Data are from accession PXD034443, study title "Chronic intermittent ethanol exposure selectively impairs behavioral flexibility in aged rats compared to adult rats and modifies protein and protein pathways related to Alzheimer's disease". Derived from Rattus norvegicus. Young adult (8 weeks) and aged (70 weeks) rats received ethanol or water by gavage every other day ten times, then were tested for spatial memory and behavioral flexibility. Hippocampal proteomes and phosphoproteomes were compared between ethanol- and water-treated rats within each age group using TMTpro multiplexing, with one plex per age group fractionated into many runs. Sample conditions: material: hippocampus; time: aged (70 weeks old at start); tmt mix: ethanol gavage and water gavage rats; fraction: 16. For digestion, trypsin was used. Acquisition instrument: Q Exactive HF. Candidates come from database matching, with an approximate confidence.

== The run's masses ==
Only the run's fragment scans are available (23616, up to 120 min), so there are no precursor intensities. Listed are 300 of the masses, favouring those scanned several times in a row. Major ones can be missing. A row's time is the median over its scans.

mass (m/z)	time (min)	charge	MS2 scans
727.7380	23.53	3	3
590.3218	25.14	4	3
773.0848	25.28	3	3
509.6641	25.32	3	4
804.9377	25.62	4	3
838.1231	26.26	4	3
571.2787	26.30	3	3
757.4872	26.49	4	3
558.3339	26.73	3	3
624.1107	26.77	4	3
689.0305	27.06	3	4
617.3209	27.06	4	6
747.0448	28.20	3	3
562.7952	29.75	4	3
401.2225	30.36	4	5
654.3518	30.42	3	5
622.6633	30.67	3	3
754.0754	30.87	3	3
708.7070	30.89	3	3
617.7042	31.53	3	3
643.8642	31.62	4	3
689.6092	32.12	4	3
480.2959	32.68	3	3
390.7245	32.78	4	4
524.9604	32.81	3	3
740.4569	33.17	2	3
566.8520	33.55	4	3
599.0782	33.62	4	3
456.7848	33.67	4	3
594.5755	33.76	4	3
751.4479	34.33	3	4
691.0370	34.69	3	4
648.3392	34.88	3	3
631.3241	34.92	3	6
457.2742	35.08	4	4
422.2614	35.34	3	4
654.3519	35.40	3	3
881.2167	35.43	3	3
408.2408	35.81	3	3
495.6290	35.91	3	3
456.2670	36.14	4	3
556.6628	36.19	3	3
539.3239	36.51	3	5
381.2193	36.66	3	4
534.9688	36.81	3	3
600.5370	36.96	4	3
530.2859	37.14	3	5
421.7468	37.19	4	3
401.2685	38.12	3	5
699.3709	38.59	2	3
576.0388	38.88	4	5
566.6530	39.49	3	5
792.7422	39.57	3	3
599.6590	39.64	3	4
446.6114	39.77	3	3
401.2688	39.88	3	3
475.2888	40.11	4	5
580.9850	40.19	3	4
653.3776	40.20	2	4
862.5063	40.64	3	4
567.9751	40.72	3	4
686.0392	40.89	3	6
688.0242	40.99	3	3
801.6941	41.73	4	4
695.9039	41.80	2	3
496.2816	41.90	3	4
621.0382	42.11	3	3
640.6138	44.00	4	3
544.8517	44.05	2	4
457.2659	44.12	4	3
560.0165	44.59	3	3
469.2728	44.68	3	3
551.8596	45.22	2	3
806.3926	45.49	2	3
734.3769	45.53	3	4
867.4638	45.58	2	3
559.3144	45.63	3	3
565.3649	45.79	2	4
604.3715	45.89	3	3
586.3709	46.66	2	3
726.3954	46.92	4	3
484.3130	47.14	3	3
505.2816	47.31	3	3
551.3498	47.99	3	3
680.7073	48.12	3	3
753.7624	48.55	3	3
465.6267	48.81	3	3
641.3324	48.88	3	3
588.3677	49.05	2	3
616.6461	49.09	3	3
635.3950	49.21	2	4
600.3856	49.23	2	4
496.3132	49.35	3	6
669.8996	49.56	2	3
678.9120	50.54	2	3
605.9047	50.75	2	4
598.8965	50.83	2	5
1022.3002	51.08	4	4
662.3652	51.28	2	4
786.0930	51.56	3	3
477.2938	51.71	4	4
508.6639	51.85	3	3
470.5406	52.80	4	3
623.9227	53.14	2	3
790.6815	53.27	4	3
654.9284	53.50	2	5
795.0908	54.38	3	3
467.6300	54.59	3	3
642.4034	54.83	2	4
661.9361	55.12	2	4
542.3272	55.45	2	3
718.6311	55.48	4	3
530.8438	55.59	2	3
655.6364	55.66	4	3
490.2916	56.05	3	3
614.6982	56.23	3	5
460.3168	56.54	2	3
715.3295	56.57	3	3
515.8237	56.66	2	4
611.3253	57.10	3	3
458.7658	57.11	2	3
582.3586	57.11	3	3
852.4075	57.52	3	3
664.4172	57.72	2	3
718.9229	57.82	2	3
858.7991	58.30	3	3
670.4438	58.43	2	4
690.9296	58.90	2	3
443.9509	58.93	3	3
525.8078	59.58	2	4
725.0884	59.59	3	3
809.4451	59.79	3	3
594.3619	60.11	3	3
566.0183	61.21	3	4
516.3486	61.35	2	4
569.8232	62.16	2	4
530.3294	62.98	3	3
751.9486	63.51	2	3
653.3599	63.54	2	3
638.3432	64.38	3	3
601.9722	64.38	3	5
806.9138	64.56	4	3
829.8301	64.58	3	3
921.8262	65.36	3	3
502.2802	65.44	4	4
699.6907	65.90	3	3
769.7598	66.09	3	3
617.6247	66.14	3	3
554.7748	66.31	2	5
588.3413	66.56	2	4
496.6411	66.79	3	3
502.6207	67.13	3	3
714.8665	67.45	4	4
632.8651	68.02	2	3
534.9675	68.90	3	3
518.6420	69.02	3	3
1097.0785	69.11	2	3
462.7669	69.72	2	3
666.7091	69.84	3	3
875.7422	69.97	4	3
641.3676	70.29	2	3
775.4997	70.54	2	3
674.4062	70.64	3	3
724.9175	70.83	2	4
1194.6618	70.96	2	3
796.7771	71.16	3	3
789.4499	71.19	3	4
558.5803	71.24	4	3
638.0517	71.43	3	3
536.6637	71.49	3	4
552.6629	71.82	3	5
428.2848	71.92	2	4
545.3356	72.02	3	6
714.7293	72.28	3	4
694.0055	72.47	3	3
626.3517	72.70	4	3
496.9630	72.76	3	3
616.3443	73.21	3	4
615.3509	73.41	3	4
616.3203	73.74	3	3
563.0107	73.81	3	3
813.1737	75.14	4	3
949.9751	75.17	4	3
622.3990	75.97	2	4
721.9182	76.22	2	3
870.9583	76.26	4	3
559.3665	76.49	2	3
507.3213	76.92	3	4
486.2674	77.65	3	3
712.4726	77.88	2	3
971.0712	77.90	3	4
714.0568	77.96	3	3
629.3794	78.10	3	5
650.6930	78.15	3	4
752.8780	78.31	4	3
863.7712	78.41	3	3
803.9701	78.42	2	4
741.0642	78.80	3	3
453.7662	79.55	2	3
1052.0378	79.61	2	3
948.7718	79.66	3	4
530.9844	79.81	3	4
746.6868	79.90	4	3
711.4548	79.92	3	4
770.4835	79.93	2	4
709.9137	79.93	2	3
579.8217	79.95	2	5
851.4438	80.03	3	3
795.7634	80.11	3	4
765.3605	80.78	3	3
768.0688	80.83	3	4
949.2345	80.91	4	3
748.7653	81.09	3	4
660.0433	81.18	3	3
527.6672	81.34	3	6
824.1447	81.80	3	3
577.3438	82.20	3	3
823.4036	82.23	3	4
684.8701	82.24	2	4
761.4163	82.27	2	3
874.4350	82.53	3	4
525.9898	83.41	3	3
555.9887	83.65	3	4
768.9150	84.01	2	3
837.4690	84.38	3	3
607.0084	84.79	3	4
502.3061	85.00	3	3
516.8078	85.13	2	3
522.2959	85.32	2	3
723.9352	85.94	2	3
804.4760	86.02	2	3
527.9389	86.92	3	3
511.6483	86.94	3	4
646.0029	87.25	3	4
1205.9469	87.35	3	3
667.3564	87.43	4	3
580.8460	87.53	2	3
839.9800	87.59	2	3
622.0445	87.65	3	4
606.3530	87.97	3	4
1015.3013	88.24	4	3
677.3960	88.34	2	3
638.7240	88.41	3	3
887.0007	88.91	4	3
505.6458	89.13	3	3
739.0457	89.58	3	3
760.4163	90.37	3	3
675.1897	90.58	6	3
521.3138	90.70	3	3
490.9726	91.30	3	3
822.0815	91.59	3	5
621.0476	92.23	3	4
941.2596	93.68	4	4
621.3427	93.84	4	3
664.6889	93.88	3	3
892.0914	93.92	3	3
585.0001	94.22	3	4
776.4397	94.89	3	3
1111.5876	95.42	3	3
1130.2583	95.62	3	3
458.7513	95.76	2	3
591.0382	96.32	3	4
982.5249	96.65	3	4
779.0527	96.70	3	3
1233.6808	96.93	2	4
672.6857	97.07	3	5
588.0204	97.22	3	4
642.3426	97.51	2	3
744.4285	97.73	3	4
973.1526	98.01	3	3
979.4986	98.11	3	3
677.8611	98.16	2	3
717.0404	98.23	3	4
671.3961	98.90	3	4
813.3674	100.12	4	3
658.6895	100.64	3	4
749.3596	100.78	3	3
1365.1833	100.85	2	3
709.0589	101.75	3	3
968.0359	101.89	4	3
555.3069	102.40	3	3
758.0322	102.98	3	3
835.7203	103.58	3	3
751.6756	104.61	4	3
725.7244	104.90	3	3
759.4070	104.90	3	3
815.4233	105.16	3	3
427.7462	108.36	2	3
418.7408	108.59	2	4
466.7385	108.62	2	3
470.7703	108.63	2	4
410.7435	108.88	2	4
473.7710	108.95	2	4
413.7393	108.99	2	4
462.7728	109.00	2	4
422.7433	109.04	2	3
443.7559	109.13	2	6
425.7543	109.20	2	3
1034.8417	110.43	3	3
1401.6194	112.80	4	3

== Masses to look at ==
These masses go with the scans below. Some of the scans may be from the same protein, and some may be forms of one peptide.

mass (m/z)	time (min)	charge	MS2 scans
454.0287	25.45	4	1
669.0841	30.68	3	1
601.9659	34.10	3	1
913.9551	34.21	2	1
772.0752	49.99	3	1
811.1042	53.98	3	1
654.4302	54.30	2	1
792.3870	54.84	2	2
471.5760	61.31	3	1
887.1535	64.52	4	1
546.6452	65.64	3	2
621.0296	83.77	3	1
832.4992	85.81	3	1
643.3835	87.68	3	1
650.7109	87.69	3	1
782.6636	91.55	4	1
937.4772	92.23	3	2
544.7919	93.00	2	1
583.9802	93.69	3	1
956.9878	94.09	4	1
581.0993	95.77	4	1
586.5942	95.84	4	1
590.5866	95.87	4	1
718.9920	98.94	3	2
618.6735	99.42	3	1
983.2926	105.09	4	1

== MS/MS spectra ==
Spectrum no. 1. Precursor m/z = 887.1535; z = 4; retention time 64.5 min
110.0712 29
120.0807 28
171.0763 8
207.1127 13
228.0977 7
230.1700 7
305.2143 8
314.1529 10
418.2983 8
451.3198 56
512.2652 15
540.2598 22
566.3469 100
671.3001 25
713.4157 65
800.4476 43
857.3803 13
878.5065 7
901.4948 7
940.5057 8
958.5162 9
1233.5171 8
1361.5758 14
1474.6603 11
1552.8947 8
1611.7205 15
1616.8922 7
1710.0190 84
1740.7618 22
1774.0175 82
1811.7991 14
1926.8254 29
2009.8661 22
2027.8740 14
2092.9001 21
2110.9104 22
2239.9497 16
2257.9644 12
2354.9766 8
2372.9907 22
Labelled peaks:
451.3198: y1 +K[TMTpro]
566.3469: y2 +D
713.4157: y3 +F
800.4476: y4 +S
901.4948: y5 +T
958.5162: y6 +G
540.2598: b5
671.3001: b6 +M
857.3803: b7 +W
1233.5171: b10 +FDN
1361.5758: b11 +Q
1474.6603: b12 +I
1611.7205: b13 +H
1740.7618: b14 +E
1811.7991: b15 +A
1926.8254: b16 +D
2027.8740: b17 +T
2257.9644: b19 +TE
2372.9907: b20 +D
940.5057: y6-H2O
314.1529: b3-H2O
2009.8661: b17-H2O
2110.9104: b18-H2O
2239.9497: b19-H2O
2354.9766: b20-H2O
512.2652: a5
110.0712: immonium H
120.0807: immonium F
305.2143: intact tag
Suggested sequence: MTVAHMWFDNQIHEADTTEDQSGTSFDK[TMTpro]
Chance of being right: 99%
Next best: none close

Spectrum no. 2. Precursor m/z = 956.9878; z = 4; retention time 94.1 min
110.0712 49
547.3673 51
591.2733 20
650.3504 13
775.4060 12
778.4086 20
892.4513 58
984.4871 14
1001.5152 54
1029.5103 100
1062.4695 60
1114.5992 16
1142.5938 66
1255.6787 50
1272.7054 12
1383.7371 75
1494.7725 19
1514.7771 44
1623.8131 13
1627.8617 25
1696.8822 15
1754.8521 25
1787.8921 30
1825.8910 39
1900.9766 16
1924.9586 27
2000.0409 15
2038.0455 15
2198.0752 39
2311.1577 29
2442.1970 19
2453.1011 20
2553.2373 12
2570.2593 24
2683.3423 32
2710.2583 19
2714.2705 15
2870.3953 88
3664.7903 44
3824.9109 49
Labelled peaks:
591.2733: y5
1062.4695: y10
1494.7725: y11 +K[TMTpro]
1623.8131: y12 +E
1754.8521: y13 +M
1825.8910: y14 +A
1924.9586: y15 +V
2038.0455: y16 +L
2198.0752: y17 +C[Carbamidomethyl]
2311.1577: y18 +L
2442.1970: y19 +M
2570.2593: y20 +Q
2683.3423: y21 +L
650.3504: b3 +[TMTpro]-DVM
778.4086: b4 +Q
892.4513: b5 +N
1029.5103: b6 +H
1142.5938: b7 +L
1255.6787: b8 +L
1383.7371: b9 +Q
1514.7771: b10 +M
1627.8617: b11 +L
1787.8921: b12 +C[Carbamidomethyl]
1900.9766: b13 +L
2000.0409: b14 +V
2553.2373: y20-NH3
1001.5152: a6
1114.5992: a7
3824.9109: precursor
110.0712: immonium H
Suggested sequence: [TMTpro]-DVMQNHLLQMLC[Carbamidomethyl]LVAMEK[TMTpro]PASTDSDDVR
Chance of being right: 98%
Next best: none close

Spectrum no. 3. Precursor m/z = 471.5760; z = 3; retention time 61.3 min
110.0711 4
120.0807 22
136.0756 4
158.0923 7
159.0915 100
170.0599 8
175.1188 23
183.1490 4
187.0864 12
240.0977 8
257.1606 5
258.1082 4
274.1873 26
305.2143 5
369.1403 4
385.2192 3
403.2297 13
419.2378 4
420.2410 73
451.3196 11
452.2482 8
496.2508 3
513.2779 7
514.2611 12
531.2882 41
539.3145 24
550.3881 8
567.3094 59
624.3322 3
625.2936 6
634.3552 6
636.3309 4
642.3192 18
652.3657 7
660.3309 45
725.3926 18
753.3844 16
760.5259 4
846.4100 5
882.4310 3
Labelled peaks:
175.1188: y1 +R
274.1873: y2 +V
403.2297: y3 +E
531.2882: y4 +Q
660.3309: y5 +E
846.4100: y6 +W
420.2410: b1 +[TMTpro]-D
567.3094: b2 +F
753.3844: b3 +W
882.4310: b4 +E
158.0923: y1-NH3
257.1606: y2-NH3
385.2192: y3-H2O
513.2779: y4-H2O
514.2611: y4-NH3
642.3192: y5-H2O
539.3145: a2
725.3926: a3
240.0977: int EQ-H2O
258.1082: int EQ
120.0807: immonium F
159.0915: immonium W
305.2143: intact tag
Suggested sequence: [TMTpro]-DFWEQEVR
Chance of being right: 99%
Next best: none close

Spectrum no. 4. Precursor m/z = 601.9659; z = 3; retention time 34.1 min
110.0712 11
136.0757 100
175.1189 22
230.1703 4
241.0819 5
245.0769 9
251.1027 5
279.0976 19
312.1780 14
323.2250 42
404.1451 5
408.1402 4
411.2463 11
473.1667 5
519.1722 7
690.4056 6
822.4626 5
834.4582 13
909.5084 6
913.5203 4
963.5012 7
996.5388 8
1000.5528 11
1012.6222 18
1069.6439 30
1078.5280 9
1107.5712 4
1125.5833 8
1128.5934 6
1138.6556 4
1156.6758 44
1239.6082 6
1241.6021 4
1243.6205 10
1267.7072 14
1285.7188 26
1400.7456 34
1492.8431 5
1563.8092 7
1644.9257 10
Labelled peaks: no assignments
Suggested sequence: unassigned

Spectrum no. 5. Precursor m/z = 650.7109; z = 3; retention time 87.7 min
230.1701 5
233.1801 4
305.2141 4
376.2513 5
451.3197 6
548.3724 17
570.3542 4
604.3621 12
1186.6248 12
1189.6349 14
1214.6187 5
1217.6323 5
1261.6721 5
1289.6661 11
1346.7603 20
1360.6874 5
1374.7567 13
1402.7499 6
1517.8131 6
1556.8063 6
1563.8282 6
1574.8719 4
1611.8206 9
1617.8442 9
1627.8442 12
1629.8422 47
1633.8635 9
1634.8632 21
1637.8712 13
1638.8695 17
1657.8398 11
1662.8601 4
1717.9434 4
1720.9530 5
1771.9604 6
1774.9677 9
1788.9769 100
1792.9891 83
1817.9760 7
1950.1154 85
Labelled peaks: no assignments
Suggested sequence: no confident match

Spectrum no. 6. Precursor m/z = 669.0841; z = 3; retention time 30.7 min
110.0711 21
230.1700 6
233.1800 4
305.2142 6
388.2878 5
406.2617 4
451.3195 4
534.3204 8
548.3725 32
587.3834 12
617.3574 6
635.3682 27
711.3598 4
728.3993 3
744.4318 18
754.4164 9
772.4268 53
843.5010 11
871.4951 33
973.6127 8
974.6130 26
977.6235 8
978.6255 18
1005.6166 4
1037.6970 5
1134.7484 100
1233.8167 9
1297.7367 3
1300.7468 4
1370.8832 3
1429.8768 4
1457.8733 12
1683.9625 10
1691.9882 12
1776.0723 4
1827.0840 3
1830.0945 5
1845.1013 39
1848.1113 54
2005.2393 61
Labelled peaks:
451.3195: y1 +K[TMTpro]
548.3725: y2 +P
1037.6970: y4 +GK[TMTpro]
1134.7484: y5 +P
1233.8167: y6 +V
1370.8832: y7 +H
406.2617: b1 +[TMTpro]-T
534.3204: b3 +GA
635.3682: b4 +T
772.4268: b5 +H
871.4951: b6 +V
1457.8733: b9 +PGK[TMTpro]
617.3574: b4-H2O
754.4164: b5-H2O
744.4318: a5
843.5010: a6
1429.8768: a9
2005.2393: precursor
587.3834: int PGK[TMTpro]
110.0711: immonium H
305.2142: intact tag
Suggested sequence: [TMTpro]-TGATHVPGK[TMTpro]PK[TMTpro]
Chance of being right: 99%
Next best: none close

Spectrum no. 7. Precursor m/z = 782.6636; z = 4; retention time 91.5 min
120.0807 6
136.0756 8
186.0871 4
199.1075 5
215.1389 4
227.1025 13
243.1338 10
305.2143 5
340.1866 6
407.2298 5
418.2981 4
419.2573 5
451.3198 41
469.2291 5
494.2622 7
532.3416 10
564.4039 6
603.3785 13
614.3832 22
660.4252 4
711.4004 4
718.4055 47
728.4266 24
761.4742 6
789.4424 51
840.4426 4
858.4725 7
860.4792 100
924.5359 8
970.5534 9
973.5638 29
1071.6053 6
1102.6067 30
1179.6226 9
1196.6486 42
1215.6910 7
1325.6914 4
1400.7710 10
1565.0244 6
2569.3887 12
Labelled peaks:
451.3198: y1 +K[TMTpro]
614.3832: y2 +Y
728.4266: y3 +N
970.5534: y5 +LE
1196.6486: y7 +PE
1325.6914: y8 +E
419.2573: b1 +[TMTpro]-N
532.3416: b2 +L
603.3785: b3 +A
718.4055: b4 +D
789.4424: b5 +A
860.4792: b6 +A
973.5638: b7 +I
1102.6067: b8 +E
1215.6910: b9 +I
1400.7710: b11 +NA
711.4004: y3-NH3
840.4426: y4-NH3
1179.6226: y7-NH3
186.0871: int NA
199.1075: int EP-CO
215.1389: int IE-CO
227.1025: int EP
243.1338: int IE
340.1866: int LEP
469.2291: int LEPE
136.0756: immonium Y
305.2143: intact tag
Suggested sequence: [TMTpro]-NLADAAIEINADSSLEPELENYK[TMTpro]
Chance of being right: 99%
Next best: none close

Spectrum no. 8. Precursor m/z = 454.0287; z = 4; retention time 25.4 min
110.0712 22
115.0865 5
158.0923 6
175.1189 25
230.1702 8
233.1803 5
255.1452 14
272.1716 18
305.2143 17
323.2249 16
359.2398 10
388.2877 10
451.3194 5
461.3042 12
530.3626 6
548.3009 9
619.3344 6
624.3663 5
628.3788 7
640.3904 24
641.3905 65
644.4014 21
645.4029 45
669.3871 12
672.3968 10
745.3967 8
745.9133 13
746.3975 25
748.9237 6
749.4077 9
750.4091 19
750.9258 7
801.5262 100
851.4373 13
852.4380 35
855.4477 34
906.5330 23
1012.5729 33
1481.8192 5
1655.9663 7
Labelled peaks:
175.1189: y1 +R
272.1716: y2 +P
801.5262: y4 +PK[TMTpro]
1012.5729: b3 +[TMTpro]-C[Carbamidomethyl]K[TMTpro]D
158.0923: y1-NH3
255.1452: y2-NH3
305.2143: intact tag
Suggested sequence: [TMTpro]-C[Carbamidomethyl]K[TMTpro]DPK[TMTpro]PR
Chance of being right: 95%
Next best: none close

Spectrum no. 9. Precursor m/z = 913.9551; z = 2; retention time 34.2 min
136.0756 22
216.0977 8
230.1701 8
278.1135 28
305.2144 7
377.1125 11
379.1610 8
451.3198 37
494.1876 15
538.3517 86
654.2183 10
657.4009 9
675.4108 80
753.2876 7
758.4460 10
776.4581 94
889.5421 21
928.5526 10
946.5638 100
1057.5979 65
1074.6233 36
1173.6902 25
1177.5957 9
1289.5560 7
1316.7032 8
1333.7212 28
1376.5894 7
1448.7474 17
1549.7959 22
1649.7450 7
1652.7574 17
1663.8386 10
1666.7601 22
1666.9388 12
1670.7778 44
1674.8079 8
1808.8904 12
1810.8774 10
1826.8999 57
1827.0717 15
Labelled peaks:
451.3198: y1 +K[TMTpro]
538.3517: y2 +S
675.4108: y3 +H
776.4581: y4 +T
889.5421: y5 +L
946.5638: y6 +G
1074.6233: y7 +Q
1173.6902: y8 +V
1333.7212: y9 +C[Carbamidomethyl]
1448.7474: y10 +D
1549.7959: y11 +T
1663.8386: y12 +N
278.1135: b2 +YN
379.1610: b3 +T
494.1876: b4 +D
654.2183: b5 +C[Carbamidomethyl]
753.2876: b6 +V
1289.5560: b11
1376.5894: b12 +S
657.4009: y3-H2O
758.4460: y4-H2O
928.5526: y6-H2O
1057.5979: y7-NH3
1316.7032: y9-NH3
1826.8999: precursor
216.0977: int NT
377.1125: int TDC[Carbamidomethyl]
136.0756: immonium Y
305.2144: intact tag
Suggested sequence: YNTDC[Carbamidomethyl]VQGLTHSK[TMTpro]
Chance of being right: 99%
Next best: none close

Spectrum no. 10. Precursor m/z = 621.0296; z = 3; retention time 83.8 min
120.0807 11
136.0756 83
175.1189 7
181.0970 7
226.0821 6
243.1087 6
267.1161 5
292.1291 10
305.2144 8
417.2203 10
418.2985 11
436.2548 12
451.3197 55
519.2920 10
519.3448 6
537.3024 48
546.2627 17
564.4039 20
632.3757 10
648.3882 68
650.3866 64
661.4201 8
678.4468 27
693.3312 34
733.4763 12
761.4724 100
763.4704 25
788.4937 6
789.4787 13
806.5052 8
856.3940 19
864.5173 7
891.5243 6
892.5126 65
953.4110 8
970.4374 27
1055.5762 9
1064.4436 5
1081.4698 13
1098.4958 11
Labelled peaks:
451.3197: y1 +K[TMTpro]
564.4039: y2 +L
678.4468: y3 +N
806.5052: y4 +Q
418.2985: b1 +[TMTpro]-L
519.3448: b2 +T
648.3882: b3 +E
761.4724: b4 +L
892.5126: b5 +M
1055.5762: b6 +Y
661.4201: y3-NH3
788.4937: y4-H2O
789.4787: y4-NH3
733.4763: a4
864.5173: a5
243.1087: int QN
292.1291: int YQ
136.0756: immonium Y
305.2144: intact tag
Suggested sequence: [TMTpro]-LTELMYQNLK[TMTpro]
Chance of being right: 99%
Next best: none close

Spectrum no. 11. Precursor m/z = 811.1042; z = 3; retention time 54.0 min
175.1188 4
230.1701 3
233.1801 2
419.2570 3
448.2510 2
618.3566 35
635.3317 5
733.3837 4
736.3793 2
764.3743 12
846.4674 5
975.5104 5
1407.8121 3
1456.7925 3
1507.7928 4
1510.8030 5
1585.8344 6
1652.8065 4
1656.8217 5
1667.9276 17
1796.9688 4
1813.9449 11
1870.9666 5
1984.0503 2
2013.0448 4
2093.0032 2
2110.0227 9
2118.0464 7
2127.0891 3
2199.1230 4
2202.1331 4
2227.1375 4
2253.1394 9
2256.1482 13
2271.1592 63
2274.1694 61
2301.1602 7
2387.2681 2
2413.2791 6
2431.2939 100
Labelled peaks:
175.1188: y1 +R
448.2510: y4 +ATT
618.3566: y6 +GI
733.3837: y7 +D
846.4674: y8 +I
975.5104: y9 +E
1407.8121: y10 +K[TMTpro]
1667.9276: y12 +PY
1796.9688: y13 +E
2013.0448: y15 +SE
419.2570: b1 +[TMTpro]-N
635.3317: b3 +SE
764.3743: b4 +E
1456.7925: b7 +PYK[TMTpro]
1585.8344: b8 +E
1813.9449: b10 +ID
1870.9666: b11 +G
1984.0503: b12 +I
736.3793: a4
2431.2939: precursor
Suggested sequence: [TMTpro]-NSEEPYK[TMTpro]EIDGIATTR
Chance of being right: 99%
Next best: none close

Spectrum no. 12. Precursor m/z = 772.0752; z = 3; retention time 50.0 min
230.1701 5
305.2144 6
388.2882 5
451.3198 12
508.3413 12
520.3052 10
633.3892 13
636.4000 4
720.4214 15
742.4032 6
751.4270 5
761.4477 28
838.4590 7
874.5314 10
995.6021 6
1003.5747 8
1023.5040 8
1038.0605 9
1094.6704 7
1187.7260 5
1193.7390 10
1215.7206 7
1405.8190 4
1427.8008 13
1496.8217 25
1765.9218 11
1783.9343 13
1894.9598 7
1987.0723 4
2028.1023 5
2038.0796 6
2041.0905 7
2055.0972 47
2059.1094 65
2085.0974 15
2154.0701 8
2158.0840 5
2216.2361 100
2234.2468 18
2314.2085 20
Labelled peaks:
451.3198: y1 +K[TMTpro]
508.3413: y2 +G
636.4000: y3 +Q
751.4270: y4 +D
838.4590: y5 +S
520.3052: b3 +[TMTpro]-SGA
633.3892: b4 +L
761.4477: b5 +Q
874.5314: b6 +I
1003.5747: b7 +E
2314.2085: precursor
305.2144: intact tag
Suggested sequence: [TMTpro]-SGALQIEQSEESDQGK[TMTpro]
Chance of being right: 99%
Next best: none close

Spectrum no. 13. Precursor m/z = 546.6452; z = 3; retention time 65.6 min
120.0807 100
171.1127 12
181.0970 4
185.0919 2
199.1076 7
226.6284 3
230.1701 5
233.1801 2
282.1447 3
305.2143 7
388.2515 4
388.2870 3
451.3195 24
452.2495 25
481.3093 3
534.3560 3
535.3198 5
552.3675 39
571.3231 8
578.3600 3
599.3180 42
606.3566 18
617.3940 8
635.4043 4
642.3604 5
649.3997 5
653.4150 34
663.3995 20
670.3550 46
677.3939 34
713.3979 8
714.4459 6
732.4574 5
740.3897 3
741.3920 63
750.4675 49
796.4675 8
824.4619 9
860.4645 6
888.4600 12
Labelled peaks:
451.3195: y1 +K[TMTpro]
552.3675: y2 +T
653.4150: y3 +T
750.4675: y4 +P
452.2495: b1 +[TMTpro]-M[Oxidation]
599.3180: b2 +F
670.3550: b3 +A
741.3920: b4 +A
888.4600: b5 +F
534.3560: y2-H2O
635.4043: y3-H2O
732.4574: y4-H2O
535.3198: b2-CH4SO
606.3566: b3-CH4SO
677.3939: b4-CH4SO
824.4619: b5-CH4SO
571.3231: a2
642.3604: a3
713.3979: a4
860.4645: a5
171.1127: int PT-CO
181.0970: int PT-H2O
199.1076: int PT
120.0807: immonium F
305.2143: intact tag
Suggested sequence: [TMTpro]-M[Oxidation]FAAFPTTK[TMTpro]
Chance of being right: 99%
Next best: none close

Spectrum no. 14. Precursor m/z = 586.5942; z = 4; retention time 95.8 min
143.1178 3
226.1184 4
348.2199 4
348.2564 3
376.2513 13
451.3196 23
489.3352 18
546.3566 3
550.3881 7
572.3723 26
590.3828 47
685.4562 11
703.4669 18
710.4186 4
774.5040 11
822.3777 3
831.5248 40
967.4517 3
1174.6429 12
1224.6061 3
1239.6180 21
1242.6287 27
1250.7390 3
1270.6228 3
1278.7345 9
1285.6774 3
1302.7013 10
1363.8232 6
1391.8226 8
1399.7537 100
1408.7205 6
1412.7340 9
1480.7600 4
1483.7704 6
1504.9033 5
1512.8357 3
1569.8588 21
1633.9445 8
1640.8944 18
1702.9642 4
Labelled peaks: no assignments
Suggested sequence: unknown

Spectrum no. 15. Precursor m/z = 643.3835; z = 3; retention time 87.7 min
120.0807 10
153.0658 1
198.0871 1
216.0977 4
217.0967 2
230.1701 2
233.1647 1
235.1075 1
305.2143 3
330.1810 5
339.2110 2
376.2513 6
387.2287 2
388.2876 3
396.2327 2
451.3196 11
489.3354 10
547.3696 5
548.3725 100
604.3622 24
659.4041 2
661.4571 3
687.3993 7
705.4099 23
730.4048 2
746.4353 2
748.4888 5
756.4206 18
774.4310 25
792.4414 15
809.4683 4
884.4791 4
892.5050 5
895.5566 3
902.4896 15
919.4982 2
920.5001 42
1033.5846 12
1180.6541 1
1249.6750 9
Labelled peaks:
451.3196: y1 +K[TMTpro]
548.3725: y2 +P
661.4571: y3 +I
748.4888: y4 +S
895.5566: y5 +F
376.2513: b1 +[TMTpro]-A
489.3354: b2 +I
604.3622: b3 +D
705.4099: b4 +T
792.4414: b5 +S
920.5001: b6 +Q
1033.5846: b7 +L
1180.6541: b8 +F
687.3993: b4-H2O
774.4310: b5-H2O
902.4896: b6-H2O
1249.6750: b9-H2O
892.5050: a6
198.0871: int SQ-H2O
216.0977: int SQ
217.0967: int FS-H2O
235.1075: int FS
120.0807: immonium F
305.2143: intact tag
Suggested sequence: [TMTpro]-AIDTSQLFSIPK[TMTpro]
Chance of being right: 99%
Next best: none close

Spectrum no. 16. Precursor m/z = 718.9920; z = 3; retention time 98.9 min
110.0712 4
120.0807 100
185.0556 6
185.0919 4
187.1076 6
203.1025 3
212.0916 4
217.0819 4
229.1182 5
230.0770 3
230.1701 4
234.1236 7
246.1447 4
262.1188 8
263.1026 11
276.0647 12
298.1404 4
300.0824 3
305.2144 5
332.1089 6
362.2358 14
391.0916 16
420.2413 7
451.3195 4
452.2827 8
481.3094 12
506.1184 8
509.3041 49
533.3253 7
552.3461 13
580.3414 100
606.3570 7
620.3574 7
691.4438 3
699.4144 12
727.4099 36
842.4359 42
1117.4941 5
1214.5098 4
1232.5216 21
Labelled peaks:
246.1447: y2 +NL
362.2358: b1 +[TMTpro]-G
509.3041: b2 +F
580.3414: b3 +A
727.4099: b4 +F
842.4359: b5 +D
1117.4941: b7 +C[Carbamidomethyl]D
1232.5216: b8 +D
229.1182: y2-NH3
1214.5098: b8-H2O
481.3094: a2
552.3461: a3
699.4144: a4
185.0919: int TT-H2O
203.1025: int TT
217.0819: int TD
230.0770: int DN
234.1236: int NF-CO
262.1188: int NF
263.1026: int FD
276.0647: int DC[Carbamidomethyl]
391.0916: int DC[Carbamidomethyl]D
506.1184: int DC[Carbamidomethyl]DD
120.0807: immonium F
305.2144: intact tag
Suggested sequence: [TMTpro]-GFAFDC[Carbamidomethyl]DDVNFTTDNL
Chance of being right: 99%
Next best: none close

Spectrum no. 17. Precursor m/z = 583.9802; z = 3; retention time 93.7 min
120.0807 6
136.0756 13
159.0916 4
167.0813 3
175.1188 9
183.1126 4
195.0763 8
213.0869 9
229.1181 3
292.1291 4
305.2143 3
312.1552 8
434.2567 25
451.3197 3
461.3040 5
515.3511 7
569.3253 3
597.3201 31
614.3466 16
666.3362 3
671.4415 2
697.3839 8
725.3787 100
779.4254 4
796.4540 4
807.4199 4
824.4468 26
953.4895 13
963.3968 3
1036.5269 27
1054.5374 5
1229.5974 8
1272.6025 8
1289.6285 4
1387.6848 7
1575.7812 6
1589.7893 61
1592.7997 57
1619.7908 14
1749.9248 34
Labelled peaks:
175.1188: y1 +R
666.3362: y5
1289.6285: y10
461.3040: b2 +[TMTpro]-GV
671.4415: b4 +PL
963.3968: y7-NH3
1272.6025: y10-NH3
1749.9248: precursor
120.0807: immonium F
136.0756: immonium Y
159.0916: immonium W
305.2143: intact tag
Suggested sequence: [TMTpro]-GVPLVYEAFSWR plus a sodium ion in place of a proton (+21.982 Da), site not determined
Chance of being right: 40%
Next best: something else [60%]

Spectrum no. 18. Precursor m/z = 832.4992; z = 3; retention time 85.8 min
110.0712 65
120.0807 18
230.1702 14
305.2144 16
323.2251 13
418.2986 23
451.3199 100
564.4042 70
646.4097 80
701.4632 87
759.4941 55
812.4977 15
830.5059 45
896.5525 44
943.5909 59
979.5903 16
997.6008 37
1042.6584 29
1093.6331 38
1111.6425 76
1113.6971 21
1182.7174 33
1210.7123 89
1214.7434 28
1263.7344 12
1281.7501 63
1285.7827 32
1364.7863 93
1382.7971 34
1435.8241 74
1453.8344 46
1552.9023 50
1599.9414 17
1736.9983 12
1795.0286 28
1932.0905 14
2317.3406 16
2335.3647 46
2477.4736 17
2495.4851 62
Labelled peaks:
451.3199: y1 +K[TMTpro]
564.4042: y2 +I
701.4632: y3 +H
830.5059: y4 +E
943.5909: y5 +L
1042.6584: y6 +V
1113.6971: y7 +A
1214.7434: y8 +T
1285.7827: y9 +A
1599.9414: y12 +TNV
1736.9983: y13 +H
418.2986: b1 +[TMTpro]-L
646.4097: b3 +ID
759.4941: b4 +L
896.5525: b5 +H
997.6008: b6 +T
1111.6425: b7 +N
1210.7123: b8 +V
1281.7501: b9 +A
1382.7971: b10 +T
1453.8344: b11 +A
1552.9023: b12 +V
1795.0286: b14 +LE
1932.0905: b15 +H
812.4977: y4-H2O
979.5903: b6-H2O
1093.6331: b7-H2O
1263.7344: b9-H2O
1364.7863: b10-H2O
1435.8241: b11-H2O
1182.7174: a8
2495.4851: precursor
110.0712: immonium H
305.2144: intact tag
Suggested sequence: [TMTpro]-LIDLHTNVATAVLEHIK[TMTpro]
Chance of being right: 99%
Next best: none close

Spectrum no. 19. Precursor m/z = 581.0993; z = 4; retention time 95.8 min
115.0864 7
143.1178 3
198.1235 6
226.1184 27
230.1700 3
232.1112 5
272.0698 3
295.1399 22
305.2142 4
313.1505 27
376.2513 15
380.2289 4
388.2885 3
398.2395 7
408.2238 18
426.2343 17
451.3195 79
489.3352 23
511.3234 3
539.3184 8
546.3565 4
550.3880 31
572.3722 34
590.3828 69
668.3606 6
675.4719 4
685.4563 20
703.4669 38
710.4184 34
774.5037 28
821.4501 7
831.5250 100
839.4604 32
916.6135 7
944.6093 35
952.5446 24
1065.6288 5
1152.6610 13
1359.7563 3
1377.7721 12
Labelled peaks:
451.3195: y1 +K[TMTpro]
550.3880: y2 +V
710.4184: y3 +C[Carbamidomethyl]
839.4604: y4 +E
952.5446: y5 +I
1065.6288: y6 +I
1152.6610: y7 +S
1377.7721: y9 +PQ
376.2513: b1 +[TMTpro]-A
489.3352: b2 +I
590.3828: b3 +T
703.4669: b4 +I
774.5037: b5 +A
831.5250: b6 +G
944.6093: b7 +I
821.4501: y4-H2O
1359.7563: y9-H2O
572.3722: b3-H2O
685.4563: b4-H2O
675.4719: a4
916.6135: a7
198.1235: int PQ-CO
226.1184: int PQ
295.1399: int PQS-H2O
313.1505: int PQS
426.2343: int IPQS
539.3184: int PQSII
668.3606: int PQSIIE
305.2142: intact tag
Suggested sequence: [TMTpro]-AITIAGIPQSIIEC[Carbamidomethyl]VK[TMTpro]
Chance of being right: 99%
Next best: none close

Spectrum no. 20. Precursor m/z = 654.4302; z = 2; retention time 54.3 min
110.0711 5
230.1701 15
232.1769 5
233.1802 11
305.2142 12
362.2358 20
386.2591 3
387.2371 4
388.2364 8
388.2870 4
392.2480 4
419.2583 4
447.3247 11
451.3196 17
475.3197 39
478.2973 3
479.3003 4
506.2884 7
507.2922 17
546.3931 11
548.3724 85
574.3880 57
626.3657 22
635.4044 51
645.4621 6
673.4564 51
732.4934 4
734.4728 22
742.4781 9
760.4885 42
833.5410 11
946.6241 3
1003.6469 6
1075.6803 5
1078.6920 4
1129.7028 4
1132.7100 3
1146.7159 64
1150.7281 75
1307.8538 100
Labelled peaks:
451.3196: y1 +K[TMTpro]
548.3724: y2 +P
635.4044: y3 +S
734.4728: y4 +V
833.5410: y5 +V
946.6241: y6 +L
362.2358: b1 +[TMTpro]-G
475.3197: b2 +L
574.3880: b3 +V
673.4564: b4 +V
760.4885: b5 +S
742.4781: b5-H2O
447.3247: a2
546.3931: a3
645.4621: a4
732.4934: a5
1307.8538: precursor
305.2142: intact tag
Suggested sequence: [TMTpro]-GLVVSPK[TMTpro]
Chance of being right: 99%
Next best: none close

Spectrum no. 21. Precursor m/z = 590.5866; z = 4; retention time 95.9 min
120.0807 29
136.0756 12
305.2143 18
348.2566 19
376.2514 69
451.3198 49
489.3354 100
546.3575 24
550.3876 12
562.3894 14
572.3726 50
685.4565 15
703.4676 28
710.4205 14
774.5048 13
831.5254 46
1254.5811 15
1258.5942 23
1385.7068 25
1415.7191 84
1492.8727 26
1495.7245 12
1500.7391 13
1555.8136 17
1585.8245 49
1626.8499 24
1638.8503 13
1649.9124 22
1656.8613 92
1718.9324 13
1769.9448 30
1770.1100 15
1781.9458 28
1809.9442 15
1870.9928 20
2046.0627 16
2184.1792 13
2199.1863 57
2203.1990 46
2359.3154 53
Relative to scan 19, this peptide measures about 37.95 Da heavier. Recurring here: that scan's b1, b2, b4, b5, b6, y1, y2 and y3. Shifted by that mass: that scan's y9 to 1415.7191.
Labelled peaks:
451.3198: y1 +K[TMTpro]
550.3876: y2 +V
710.4205: y3 +C[Carbamidomethyl]
1415.7191: y9
1585.8245: y11 +GI
1656.8613: y12 +A
1769.9448: y13 +I
1870.9928: y14 +T
376.2514: b1 +[TMTpro]-A
489.3354: b2 +I
703.4676: b4 +TI
774.5048: b5 +A
831.5254: b6 +G
1649.9124: b13
1809.9442: b14 +C[Carbamidomethyl]
1638.8503: y12-H2O
572.3726: b3-H2O
685.4565: b4-H2O
348.2566: a1
562.3894: a3
1781.9458: a14
2359.3154: precursor
305.2143: intact tag
Suggested sequence: [TMTpro]-AITIAGIPQSIIEC[Carbamidomethyl]VK[TMTpro] + a calcium ion in place of two protons (+37.947 Da) (site open)
Chance of being right: 90%
Next best: none close

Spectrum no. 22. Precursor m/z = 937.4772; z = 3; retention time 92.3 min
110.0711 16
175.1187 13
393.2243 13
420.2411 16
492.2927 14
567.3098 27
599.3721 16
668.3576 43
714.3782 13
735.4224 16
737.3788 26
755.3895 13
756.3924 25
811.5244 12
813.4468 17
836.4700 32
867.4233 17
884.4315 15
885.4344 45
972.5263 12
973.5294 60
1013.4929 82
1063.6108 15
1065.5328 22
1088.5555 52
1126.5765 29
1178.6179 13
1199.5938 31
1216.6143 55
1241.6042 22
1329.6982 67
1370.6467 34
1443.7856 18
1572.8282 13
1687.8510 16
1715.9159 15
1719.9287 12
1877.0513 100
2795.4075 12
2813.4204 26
Labelled peaks:
175.1187: y1 +R
393.2243: y3 +FA
492.2927: y4 +V
972.5263: y8
420.2411: b1 +[TMTpro]-D
567.3098: b2 +F
668.3576: b3 +T
755.3895: b4 +S
884.4315: b5 +E
737.3788: b4-H2O
110.0711: immonium H
Suggested sequence: [TMTpro]-DFTSEQ[Deamidated]IDEILQNHTEIVFAR
Chance of being right: 90%
Next best: [TMTpro]-DFTSEQIDEILQN[Deamidated]HTEIVFAR [5%]
The doubt is over which residue is modified.

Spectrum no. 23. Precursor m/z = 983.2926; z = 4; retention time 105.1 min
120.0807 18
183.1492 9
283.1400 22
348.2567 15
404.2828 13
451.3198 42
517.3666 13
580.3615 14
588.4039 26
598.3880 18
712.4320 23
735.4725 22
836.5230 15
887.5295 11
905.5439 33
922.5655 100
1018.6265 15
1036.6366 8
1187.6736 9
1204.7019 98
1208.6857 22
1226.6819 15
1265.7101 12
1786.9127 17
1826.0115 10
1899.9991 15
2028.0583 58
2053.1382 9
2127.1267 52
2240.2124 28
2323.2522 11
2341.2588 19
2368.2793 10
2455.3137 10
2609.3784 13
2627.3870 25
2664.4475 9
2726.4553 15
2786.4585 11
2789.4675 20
Labelled peaks:
451.3198: y1 +K[TMTpro]
598.3880: y2 +F
712.4320: y3 +N
922.5655: y5 +PL
1204.7019: y8 +PGQ
2368.2793: y19
2455.3137: y20 +S
404.2828: b1 +[TMTpro]-V
517.3666: b2 +L
588.4039: b3 +A
735.4725: b4 +F
836.5230: b5 +T
1036.6366: b7 +SI
1208.6857: b9 +GD
1265.7101: b10 +G
1786.9127: b15
1899.9991: b16 +I
2028.0583: b17 +Q
2127.1267: b18 +V
2240.2124: b19 +I
2341.2588: b20 +T
2627.3870: b23 +QTG
2726.4553: b24 +V
1187.6736: y8-NH3
905.5439: b6-H2O
1018.6265: b7-H2O
2323.2522: b20-H2O
2609.3784: b23-H2O
283.1400: int PGQ
120.0807: immonium F
Suggested sequence: [TMTpro]-VLAFTSIGDGPLSSDIQVITQTGVPGQPLNFK[TMTpro] and a sodium ion in place of a proton (+21.982 Da), position not fixed by the fragments
Chance of being right: 90%
Next best: none close

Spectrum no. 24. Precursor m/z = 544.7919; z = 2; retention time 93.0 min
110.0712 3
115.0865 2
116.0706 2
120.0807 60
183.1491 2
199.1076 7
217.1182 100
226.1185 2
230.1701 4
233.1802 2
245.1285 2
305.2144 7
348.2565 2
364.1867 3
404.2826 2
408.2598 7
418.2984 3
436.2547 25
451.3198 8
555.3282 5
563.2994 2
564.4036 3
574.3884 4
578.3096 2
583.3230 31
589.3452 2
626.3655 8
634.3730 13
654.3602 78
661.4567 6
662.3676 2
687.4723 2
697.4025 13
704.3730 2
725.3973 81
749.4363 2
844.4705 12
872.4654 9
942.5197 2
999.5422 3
Labelled peaks:
217.1182: y2 +PT
364.1867: y3 +F
436.2547: b1 +[TMTpro]-M
583.3230: b2 +F
654.3602: b3 +A
725.3973: b4 +A
872.4654: b5 +F
199.1076: y2-H2O
408.2598: a1
555.3282: a2
626.3655: a3
697.4025: a4
844.4705: a5
245.1285: int FP
120.0807: immonium F
305.2144: intact tag
Suggested sequence: [TMTpro]-MFAAFPT
Chance of being right: 95%
Next best: none close

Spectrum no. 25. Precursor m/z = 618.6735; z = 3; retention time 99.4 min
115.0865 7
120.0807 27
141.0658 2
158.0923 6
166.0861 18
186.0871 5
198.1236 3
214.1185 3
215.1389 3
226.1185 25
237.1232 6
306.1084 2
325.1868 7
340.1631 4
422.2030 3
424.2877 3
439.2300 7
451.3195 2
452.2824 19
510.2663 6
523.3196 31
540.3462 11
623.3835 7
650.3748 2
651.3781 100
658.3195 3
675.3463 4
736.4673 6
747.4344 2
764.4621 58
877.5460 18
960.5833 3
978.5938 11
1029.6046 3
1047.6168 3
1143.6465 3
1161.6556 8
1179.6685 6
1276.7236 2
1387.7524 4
Labelled peaks:
166.0861: y1 +F
237.1232: y2 +A
675.3463: y6
452.2824: b1 +[TMTpro]-F
523.3196: b2 +A
651.3781: b3 +Q
764.4621: b4 +I
877.5460: b5 +L
978.5938: b6 +T
1179.6685: b8 +SN
1276.7236: b9 +P
658.3195: y6-NH3
747.4344: b4-NH3
960.5833: b6-H2O
1047.6168: b7-H2O
1161.6556: b8-H2O
1387.7524: b10-NH3
424.2877: a1
623.3835: a3
736.4673: a4
158.0923: int NA-CO
186.0871: int NA
198.1236: int PQ-CO
214.1185: int VN
215.1389: int LT
226.1185: int PQ
325.1868: int PQV
340.1631: int NPQ
439.2300: int NPQV
510.2663: int PQVNA
120.0807: immonium F
Suggested sequence: [TMTpro]-FAQILTSNPQVNAF
Chance of being right: 99%
Next best: none close

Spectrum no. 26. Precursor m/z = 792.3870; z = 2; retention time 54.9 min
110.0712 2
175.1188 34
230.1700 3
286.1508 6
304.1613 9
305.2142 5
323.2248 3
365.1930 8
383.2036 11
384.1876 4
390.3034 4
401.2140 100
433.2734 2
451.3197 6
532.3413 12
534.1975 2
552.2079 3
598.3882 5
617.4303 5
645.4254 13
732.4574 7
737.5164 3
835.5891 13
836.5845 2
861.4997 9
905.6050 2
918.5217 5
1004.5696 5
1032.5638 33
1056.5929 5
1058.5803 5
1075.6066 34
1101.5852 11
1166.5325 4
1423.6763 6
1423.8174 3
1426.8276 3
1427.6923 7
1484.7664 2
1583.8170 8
Labelled peaks:
175.1188: y1 +R
304.1613: y2 +E
401.2140: y3 +P
552.2079: y4 +C[Trioxidation]
532.3413: b2 +[TMTpro]-IN
645.4254: b3 +I
732.4574: b4 +S
861.4997: b5 +E
918.5217: b6 +G
1032.5638: b7 +N
286.1508: y2-H2O
383.2036: y3-H2O
384.1876: y3-NH3
534.1975: y4-H2O
1166.5325: b8-NH3
390.3034: a1
617.4303: a3
1004.5696: a7
305.2142: intact tag
Suggested sequence: [TMTpro]-INISEGNC[Trioxidation]PER
Chance of being right: 90%
Next best: none close

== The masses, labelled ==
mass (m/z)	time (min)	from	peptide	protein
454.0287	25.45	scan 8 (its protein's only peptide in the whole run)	[TMTpro]-C[Carbamidomethyl]K[TMTpro]DPK[TMTpro]PR	Mrtfb (rests on one peptide)
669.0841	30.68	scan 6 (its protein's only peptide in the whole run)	[TMTpro]-TGATHVPGK[TMTpro]PK[TMTpro]	Btbd8 (rests on one peptide)
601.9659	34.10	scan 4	unlabelled	-
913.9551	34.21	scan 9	YNTDC[Carbamidomethyl]VQGLTHSK[TMTpro]	Atp1a3
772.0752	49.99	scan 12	[TMTpro]-SGALQIEQSEESDQGK[TMTpro]	Ptprd
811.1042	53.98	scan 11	[TMTpro]-NSEEPYK[TMTpro]EIDGIATTR	Ptprd
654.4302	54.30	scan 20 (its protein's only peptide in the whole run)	[TMTpro]-GLVVSPK[TMTpro]	Txnl4a (rests on one peptide)
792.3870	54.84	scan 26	[TMTpro]-INISEGNC[Trioxidation]PER	Pcbp2
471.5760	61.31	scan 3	[TMTpro]-DFWEQEVR	Pck2
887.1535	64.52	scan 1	MTVAHMWFDNQIHEADTTEDQSGTSFDK[TMTpro]	Atp1a3
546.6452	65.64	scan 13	[TMTpro]-M[Oxidation]FAAFPTTK[TMTpro]	Hba1 (or a close relative)
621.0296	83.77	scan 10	[TMTpro]-LTELMYQNLK[TMTpro]	Iars1
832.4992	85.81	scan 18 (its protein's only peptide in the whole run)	[TMTpro]-LIDLHTNVATAVLEHIK[TMTpro]	Scfd1 (rests on one peptide)
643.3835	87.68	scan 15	[TMTpro]-AIDTSQLFSIPK[TMTpro]	Pck2
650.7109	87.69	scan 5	unlabelled	-
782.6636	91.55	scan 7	[TMTpro]-NLADAAIEINADSSLEPELENYK[TMTpro]	Vwa8
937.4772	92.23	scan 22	[TMTpro]-DFTSEQ[Deamidated]IDEILQNHTEIVFAR (site uncertain)	Atp1a3
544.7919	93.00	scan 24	[TMTpro]-MFAAFPT	Hba1 (or a close relative)
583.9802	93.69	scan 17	[TMTpro]-GVPLVYEAFSWR + a sodium ion in place of a proton (+21.982 Da) (site open) (only a guess)	Pck2, if the peptide is right
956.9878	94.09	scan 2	[TMTpro]-DVMQNHLLQMLC[Carbamidomethyl]LVAMEK[TMTpro]PASTDSDDVR	G6pdx
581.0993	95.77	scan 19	[TMTpro]-AITIAGIPQSIIEC[Carbamidomethyl]VK[TMTpro]	Pcbp2
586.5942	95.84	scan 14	unlabelled	-
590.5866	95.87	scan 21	[TMTpro]-AITIAGIPQSIIEC[Carbamidomethyl]VK[TMTpro] and a calcium ion in place of two protons (+37.947 Da), position not fixed by the fragments	Pcbp2
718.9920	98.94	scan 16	[TMTpro]-GFAFDC[Carbamidomethyl]DDVNFTTDNL	Atp1a3
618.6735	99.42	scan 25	[TMTpro]-FAQILTSNPQVNAF	Vwa8
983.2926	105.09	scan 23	[TMTpro]-VLAFTSIGDGPLSSDIQVITQTGVPGQPLNFK[TMTpro] and a sodium ion in place of a proton (+21.982 Da), position not fixed by the fragments	Ptprd

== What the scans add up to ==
- Scans 1, 9, 16 and 22: 4 peptides of Sodium/potassium-transporting ATPase subunit alpha-3 (Atp1a3, P06687). These scans cover residues 45-57, 376-403, 558-573 and 662-682 of its 1013 residues.
- Scans 3 and 15: 2 peptides of Phosphoenolpyruvate carboxykinase [GTP], mitochondrial (Pck2, F1LQJ7). These scans cover residues 616-635 of its 667 residues. Scan 17 may belong here too.
- Scans 7 and 25: 2 peptides of von Willebrand factor A domain-containing protein 8 (Vwa8, A0A0G2K3W1). These scans cover residues 700-722 and 1844-1857 of its 1905 residues.
- Scans 11, 12 and 23: 3 peptides of protein-tyrosine-phosphatase (Ptprd, A0A8I6A6R5). These scans cover residues 187-202, 356-371 and 486-517 of its 1906 residues.
- Scans 13 and 24: 2 peptides of Hemoglobin subunit alpha-1/2 (Hba1, P01946). These scans cover residues 33-41 of its 142 residues.
- Scans 19, 21 and 26: 2 peptides of Poly(rC) binding protein 2 (Pcbp2, A0A0G2QC00). These scans cover residues 47-57 and 145-160 of its 366 residues.